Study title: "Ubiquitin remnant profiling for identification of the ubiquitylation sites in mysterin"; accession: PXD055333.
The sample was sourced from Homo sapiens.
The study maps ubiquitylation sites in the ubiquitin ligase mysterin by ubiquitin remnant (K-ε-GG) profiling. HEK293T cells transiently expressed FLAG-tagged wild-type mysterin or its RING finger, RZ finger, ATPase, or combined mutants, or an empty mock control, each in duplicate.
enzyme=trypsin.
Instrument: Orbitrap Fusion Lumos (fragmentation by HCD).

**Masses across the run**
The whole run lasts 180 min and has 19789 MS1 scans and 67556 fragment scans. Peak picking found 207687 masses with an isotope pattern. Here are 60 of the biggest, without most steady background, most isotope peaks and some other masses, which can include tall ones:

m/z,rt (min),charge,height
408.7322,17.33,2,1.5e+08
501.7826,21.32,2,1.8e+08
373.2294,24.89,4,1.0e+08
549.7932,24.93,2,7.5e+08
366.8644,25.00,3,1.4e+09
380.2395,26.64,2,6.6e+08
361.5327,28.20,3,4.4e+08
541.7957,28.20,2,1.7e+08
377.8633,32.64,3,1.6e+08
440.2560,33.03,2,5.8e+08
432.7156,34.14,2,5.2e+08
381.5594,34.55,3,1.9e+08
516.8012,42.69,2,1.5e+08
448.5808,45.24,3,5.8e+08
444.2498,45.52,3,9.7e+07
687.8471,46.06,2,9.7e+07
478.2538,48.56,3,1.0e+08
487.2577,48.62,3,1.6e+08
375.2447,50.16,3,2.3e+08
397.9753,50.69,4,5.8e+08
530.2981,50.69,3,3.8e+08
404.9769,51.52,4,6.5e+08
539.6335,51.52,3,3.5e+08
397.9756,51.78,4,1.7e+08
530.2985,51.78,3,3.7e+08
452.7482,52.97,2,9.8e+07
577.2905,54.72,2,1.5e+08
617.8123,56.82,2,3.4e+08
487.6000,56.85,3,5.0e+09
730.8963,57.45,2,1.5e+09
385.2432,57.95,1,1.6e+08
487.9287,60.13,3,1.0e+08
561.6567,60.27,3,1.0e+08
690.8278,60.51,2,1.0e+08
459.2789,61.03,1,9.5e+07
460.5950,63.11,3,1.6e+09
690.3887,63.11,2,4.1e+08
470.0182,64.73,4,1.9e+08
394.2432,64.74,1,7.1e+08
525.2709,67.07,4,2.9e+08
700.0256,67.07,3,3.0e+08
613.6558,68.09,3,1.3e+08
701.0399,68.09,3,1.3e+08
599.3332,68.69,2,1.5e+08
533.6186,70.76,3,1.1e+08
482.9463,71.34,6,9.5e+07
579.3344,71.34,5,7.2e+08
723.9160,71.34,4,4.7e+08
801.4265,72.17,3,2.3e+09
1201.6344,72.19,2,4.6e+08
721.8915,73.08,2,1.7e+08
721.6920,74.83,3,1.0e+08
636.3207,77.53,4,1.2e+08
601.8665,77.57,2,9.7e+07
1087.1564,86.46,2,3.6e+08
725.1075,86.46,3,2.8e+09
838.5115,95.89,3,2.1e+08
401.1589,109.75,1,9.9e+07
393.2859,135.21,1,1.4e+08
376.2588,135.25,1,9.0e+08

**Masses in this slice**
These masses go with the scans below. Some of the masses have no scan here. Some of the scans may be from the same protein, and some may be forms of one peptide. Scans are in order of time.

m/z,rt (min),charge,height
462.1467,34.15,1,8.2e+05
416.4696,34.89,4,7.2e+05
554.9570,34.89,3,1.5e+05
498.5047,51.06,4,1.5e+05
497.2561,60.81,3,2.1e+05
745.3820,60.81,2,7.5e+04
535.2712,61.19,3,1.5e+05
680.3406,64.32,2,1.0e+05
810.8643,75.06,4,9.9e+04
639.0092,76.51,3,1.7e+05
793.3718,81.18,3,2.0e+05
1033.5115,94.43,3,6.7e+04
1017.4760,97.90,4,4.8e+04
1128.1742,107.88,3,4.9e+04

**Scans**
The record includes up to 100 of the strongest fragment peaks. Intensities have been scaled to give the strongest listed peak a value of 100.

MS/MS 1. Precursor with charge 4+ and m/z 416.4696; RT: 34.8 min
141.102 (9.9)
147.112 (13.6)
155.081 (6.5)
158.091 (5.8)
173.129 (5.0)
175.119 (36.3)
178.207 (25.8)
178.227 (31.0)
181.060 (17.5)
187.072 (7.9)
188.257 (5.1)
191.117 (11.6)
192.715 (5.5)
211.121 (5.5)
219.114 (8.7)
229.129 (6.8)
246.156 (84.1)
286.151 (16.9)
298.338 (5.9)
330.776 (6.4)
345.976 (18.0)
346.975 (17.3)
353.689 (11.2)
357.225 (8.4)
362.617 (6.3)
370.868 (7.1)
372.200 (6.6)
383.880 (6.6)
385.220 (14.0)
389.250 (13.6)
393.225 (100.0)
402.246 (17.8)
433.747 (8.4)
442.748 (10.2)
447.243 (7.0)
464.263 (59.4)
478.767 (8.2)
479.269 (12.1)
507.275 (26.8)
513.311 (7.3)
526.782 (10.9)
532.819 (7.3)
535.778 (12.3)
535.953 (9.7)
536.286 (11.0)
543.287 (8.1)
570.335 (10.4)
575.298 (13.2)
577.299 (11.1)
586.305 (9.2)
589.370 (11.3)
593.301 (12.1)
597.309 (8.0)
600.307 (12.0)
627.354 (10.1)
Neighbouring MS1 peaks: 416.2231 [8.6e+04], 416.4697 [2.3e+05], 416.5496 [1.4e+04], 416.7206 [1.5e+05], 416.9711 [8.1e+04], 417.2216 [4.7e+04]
Rank 1: REVK(+114.04)KEEGEAFAR
Certainty: uncertain
Next best: REVKK(+114.04)EEGEAFAR (outside chance)
These differ only in where the modification sits.
Fragment annotation for the leading candidate:
158.091: y1-NH3
175.119: y1
187.072: internal-EG
191.117: internal-AF-CO
219.114: internal-AF
229.129: y2-NH3
246.156: y2
286.151: b2
357.225: a3
385.220: b3
393.225: y3
433.747: b6-H2O++
442.748: b6++
447.243: y4-NH3
464.263: y4
507.275: b7++
526.782: b8-H2O++
535.778: b8++
575.298: y5-H2O
593.301: y5
600.307: b9++
627.354: b4

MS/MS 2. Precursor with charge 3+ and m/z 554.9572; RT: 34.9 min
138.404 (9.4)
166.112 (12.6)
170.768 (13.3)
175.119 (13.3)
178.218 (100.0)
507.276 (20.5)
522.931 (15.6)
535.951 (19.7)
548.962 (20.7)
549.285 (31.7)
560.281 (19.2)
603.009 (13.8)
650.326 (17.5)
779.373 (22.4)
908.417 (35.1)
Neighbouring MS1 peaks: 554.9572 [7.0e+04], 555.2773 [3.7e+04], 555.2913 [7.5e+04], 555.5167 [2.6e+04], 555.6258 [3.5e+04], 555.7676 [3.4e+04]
Rank 1: REVKK(+114.04)EEGEAFAR
Certainty: uncertain
Next best: REVK(+114.04)KEEGEAFAR (uncertain)
These differ only in where the modification sits.
Fragment annotation for the leading candidate:
175.119: y1
507.276: b7++
548.962: prec-H2O+++
549.285: prec-NH3+++
650.326: y6
779.373: y7
908.417: y8

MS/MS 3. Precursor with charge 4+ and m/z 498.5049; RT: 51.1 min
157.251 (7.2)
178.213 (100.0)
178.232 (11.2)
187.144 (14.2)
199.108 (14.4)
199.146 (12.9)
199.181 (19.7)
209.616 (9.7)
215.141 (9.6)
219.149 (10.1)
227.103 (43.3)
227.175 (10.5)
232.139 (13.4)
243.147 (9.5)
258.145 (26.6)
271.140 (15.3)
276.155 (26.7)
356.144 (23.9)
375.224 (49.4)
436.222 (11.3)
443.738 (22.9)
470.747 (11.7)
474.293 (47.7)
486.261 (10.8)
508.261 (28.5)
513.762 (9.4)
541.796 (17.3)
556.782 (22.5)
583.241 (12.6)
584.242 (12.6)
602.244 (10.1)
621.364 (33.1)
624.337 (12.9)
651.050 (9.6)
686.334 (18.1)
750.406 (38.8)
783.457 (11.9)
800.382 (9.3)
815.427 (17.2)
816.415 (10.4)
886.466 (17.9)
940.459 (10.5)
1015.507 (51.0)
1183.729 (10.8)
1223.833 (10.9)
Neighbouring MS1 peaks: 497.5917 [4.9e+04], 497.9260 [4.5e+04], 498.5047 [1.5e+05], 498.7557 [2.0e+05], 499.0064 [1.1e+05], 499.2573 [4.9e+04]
Rank 1: SKK(+114.04)VEEAEPEEFVVEK
Certainty: uncertain
Next best: SK(+114.04)KVEEAEPEEFVVEK (uncertain)
These differ only in where the modification sits.
Fragment annotation for the leading candidate:
199.108: b2-NH3
199.146: internal-VV
227.103: internal-EP
258.145: y2-H2O
276.155: y2
356.144: internal-EPE
375.224: y3
443.738: b7++
474.293: y4
508.261: b8++
556.782: b9++
621.364: y5
750.406: y6
800.382: b13-NH3++
815.427: b6
886.466: b7
1015.507: b8

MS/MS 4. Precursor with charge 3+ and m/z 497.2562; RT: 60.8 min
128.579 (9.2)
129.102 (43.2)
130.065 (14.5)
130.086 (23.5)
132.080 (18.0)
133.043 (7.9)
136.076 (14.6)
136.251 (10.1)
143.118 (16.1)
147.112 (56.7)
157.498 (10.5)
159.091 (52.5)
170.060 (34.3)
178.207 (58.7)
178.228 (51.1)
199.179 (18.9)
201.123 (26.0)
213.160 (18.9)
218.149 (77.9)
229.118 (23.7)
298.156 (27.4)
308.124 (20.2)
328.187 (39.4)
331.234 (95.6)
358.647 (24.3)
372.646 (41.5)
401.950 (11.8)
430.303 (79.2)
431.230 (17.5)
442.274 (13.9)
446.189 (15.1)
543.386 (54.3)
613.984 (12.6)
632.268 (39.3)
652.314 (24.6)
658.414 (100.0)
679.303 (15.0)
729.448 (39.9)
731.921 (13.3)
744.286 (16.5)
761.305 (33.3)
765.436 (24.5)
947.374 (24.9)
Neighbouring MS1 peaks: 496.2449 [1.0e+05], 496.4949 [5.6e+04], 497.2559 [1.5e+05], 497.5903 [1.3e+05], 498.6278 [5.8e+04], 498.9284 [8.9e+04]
Rank 1: WKDSDEADLVLAK
Certainty: secure
Next best: none in contention
Fragment annotation:
129.102: y1-H2O
130.086: y1-NH3
147.112: y1
159.091: imm(W)
201.123: y2-NH3
213.160: internal-LV
218.149: y2
229.118: internal-DL
298.156: b2-NH3
308.124: b5-NH3++
328.187: internal-DLV
331.234: y3
372.646: b6-NH3++
430.303: y4
446.189: internal-KDSD
543.386: y5
632.268: b5
658.414: y6
729.448: y7
744.286: b6-NH3
761.305: b6
947.374: b8

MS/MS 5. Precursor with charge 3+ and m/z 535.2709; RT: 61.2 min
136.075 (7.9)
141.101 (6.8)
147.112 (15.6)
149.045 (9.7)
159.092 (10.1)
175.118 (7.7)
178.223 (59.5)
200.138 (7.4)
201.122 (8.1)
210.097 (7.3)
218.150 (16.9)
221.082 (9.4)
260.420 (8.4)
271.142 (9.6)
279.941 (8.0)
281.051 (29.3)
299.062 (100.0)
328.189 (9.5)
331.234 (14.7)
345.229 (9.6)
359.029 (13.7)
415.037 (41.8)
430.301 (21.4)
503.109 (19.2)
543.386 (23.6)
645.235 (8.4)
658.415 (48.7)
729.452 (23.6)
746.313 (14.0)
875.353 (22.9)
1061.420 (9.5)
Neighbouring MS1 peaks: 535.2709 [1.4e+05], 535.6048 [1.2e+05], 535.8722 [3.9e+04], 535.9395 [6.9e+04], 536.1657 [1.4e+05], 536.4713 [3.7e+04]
Compared with scan 4, the neutral mass is about 114.04 Da heavier. Recurring here: that scan's y1, y2, y3, y4, y5, y6 and y7. Moved by the same mass: that scan's b5 to 746.313, b6 to 875.353, b8 to 1061.420.
Rank 1: WK(+114.04)DSDEADLVLAK
Certainty: secure
Next best: none in contention
Fragment annotation:
147.112: y1
159.092: imm(W)
200.138: y2-H2O
201.122: y2-NH3
218.150: y2
328.189: internal-DLV
331.234: y3
430.301: y4
543.386: y5
658.415: y6
729.452: y7
746.313: b5
875.353: b6
1061.420: b8

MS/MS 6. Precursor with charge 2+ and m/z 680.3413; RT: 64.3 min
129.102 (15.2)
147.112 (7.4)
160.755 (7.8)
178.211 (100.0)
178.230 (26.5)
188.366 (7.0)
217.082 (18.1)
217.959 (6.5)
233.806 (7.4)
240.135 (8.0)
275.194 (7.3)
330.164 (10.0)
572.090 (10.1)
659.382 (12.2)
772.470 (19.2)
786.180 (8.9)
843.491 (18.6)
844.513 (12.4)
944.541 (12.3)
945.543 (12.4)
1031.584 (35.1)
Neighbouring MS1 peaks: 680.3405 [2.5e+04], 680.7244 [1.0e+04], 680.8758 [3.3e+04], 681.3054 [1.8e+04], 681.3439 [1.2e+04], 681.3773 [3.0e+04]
Rank 1: no confident match

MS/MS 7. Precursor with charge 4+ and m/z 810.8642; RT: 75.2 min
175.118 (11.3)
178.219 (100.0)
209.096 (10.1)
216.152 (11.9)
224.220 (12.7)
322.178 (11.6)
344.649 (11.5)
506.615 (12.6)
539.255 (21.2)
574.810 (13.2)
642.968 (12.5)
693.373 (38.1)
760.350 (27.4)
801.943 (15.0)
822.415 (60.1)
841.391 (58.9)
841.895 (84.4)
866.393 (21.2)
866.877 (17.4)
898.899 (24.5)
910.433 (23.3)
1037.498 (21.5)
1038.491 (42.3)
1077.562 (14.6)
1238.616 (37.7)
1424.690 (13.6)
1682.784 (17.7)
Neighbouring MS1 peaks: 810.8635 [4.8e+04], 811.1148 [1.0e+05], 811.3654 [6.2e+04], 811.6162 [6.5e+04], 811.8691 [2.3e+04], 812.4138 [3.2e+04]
Rank 1: FREFLESQEDYDPC(+57.02)WSLQEK(+114.04)YNSR
Certainty: probable
Next best: none in contention
Fragment annotation:
175.118: y1
539.255: y4
693.373: b5
822.415: b6
841.391: y12++
841.895: y12++ isotope
898.899: y13++
910.433: y6
1037.498: b8
1038.491: y7
1238.616: y9
1424.690: y10

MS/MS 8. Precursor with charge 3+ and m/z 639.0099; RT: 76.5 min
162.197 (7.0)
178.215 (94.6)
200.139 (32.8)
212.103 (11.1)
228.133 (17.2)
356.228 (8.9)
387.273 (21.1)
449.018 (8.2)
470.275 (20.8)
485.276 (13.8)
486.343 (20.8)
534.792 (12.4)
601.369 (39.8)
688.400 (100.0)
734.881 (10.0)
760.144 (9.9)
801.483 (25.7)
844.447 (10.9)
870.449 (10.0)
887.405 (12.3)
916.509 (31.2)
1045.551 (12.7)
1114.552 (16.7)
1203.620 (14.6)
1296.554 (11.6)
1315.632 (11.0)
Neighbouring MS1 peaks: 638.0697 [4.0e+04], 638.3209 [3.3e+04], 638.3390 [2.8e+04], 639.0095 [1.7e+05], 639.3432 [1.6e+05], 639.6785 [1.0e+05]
Rank 1: NLK(+114.04)LEGTEDLSDVLVR
Certainty: secure
Next best: none in contention
Fragment annotation:
200.139: a2
228.133: b2
356.228: internal-LK(+114.04)
387.273: y3
470.275: b3
485.276: internal-K(+114.04)LE
486.343: y4
601.369: y5
688.400: y6
801.483: y7
844.447: y14++
916.509: y8
1045.551: y9
1114.552: b9
1203.620: y11
1315.632: y12-NH3

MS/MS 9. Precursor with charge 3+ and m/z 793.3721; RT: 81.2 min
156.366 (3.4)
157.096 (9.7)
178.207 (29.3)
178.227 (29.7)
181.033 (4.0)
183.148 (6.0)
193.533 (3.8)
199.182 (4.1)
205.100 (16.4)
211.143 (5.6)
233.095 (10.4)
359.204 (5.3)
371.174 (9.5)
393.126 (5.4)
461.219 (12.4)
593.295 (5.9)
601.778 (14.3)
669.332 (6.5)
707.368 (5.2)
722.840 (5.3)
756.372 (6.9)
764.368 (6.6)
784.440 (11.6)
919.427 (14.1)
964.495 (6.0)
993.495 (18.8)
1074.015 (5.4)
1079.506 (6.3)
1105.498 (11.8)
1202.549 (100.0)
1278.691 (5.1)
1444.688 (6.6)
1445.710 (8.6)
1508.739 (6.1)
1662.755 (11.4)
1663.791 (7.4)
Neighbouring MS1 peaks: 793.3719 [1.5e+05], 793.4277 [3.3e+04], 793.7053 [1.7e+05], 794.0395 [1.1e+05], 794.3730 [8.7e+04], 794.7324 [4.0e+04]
Rank 1: TMC(+57.02)PLLSMK(+114.04)PGEYSYFSPR
Certainty: secure
Next best: none in contention
Fragment annotation:
183.148: internal-PL-CO
205.100: a2
211.143: internal-PL
233.095: b2
359.204: y3
371.174: internal-C(+57.02)PL
393.126: b3
461.219: internal-SMK(+114.04)
601.778: y10++
669.332: y5
722.840: y11++
756.372: y6
784.440: internal-PLLSMK(+114.04)
919.427: y7
993.495: y16++
1105.498: y9
1202.549: y10
1444.688: y11
1662.755: y13

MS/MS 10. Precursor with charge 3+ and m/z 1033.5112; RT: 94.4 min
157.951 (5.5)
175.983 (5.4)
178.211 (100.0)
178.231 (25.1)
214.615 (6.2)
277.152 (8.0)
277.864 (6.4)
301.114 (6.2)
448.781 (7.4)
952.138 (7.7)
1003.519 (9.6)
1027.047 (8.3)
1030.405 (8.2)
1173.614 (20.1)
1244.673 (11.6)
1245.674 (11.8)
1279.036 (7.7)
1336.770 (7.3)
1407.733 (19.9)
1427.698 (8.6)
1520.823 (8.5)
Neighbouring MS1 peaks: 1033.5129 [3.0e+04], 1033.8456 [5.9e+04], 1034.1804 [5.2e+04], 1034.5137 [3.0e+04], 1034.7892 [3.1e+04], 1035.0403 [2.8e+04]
Rank 1: unidentified

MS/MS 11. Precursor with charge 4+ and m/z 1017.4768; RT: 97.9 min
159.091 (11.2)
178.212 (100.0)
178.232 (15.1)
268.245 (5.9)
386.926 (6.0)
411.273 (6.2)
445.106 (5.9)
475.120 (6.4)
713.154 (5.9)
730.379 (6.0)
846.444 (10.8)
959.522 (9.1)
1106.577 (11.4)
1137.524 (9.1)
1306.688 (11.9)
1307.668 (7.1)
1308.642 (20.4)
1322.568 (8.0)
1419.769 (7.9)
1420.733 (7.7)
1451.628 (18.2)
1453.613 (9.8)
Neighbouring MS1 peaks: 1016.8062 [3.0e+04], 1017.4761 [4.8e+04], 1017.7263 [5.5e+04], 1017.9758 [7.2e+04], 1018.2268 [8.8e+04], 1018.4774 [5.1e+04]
Rank 1: WKGFTDADNTWEPEENLDC(+57.02)PELIEAFLNSQK(+114.04)AGK
Certainty: uncertain
Next best: none in contention
Fragment annotation:
159.091: imm(W)
846.444: y7
959.522: y8
1106.577: y9
1306.688: y11
1308.642: y22++
1322.568: b11
1419.769: y12
1451.628: b12

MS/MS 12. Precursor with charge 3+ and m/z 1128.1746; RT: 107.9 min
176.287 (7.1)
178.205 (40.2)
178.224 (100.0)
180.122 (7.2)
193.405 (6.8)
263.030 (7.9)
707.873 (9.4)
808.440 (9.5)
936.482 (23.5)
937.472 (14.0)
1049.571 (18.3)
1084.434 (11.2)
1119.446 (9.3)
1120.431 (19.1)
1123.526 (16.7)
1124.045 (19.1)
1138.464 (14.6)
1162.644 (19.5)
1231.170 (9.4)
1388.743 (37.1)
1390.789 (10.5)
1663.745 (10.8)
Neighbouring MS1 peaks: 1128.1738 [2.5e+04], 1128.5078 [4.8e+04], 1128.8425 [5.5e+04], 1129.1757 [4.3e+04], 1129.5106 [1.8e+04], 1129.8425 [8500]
Rank 1: GFTDADNTWEPEENLDC(+57.02)PELIEAFLNSQK
Certainty: uncertain
Next best: none in contention
Fragment annotation:
936.482: y8
1049.571: y9
1119.446: b10-H2O
1120.431: b10-NH3
1123.526: y19++
1162.644: y10
1388.743: y12

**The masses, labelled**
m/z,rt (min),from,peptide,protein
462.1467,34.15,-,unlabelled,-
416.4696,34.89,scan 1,REVK(+114.04)KEEGEAFAR (site uncertain),RAB2A
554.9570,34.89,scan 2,REVKK(+114.04)EEGEAFAR (site uncertain),RAB2A
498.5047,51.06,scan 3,SKK(+114.04)VEEAEPEEFVVEK (site uncertain),CBX3
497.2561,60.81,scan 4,WKDSDEADLVLAK,CBX3
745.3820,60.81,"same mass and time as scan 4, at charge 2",WKDSDEADLVLAK,CBX3
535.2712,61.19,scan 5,WK(+114.04)DSDEADLVLAK,CBX3
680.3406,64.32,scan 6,unlabelled,-
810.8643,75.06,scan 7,FREFLESQEDYDPC(+57.02)WSLQEK(+114.04)YNSR,ARFGAP1
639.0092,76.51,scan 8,NLK(+114.04)LEGTEDLSDVLVR,NCAPH
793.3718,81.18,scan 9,TMC(+57.02)PLLSMK(+114.04)PGEYSYFSPR,NCAPH
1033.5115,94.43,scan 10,unlabelled,-
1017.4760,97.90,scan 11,WKGFTDADNTWEPEENLDC(+57.02)PELIEAFLNSQK(+114.04)AGK (uncertain),"CBX3, if the peptide is right"
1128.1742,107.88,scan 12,GFTDADNTWEPEENLDC(+57.02)PELIEAFLNSQK (uncertain),"CBX3, if the peptide is right"

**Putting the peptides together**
- Scans 3, 4 and 5: 2 peptides of Chromobox protein homolog 3 (CBX3, Q13185). These scans cover residues 19-34 and 142-154 of its 183 residues. Scans 11 and 12 may belong here too.
- Scans 8 and 9: 2 peptides of Condensin complex subunit 2 (NCAPH, Q15003). These scans cover residues 416-434 and 723-738 of its 741 residues.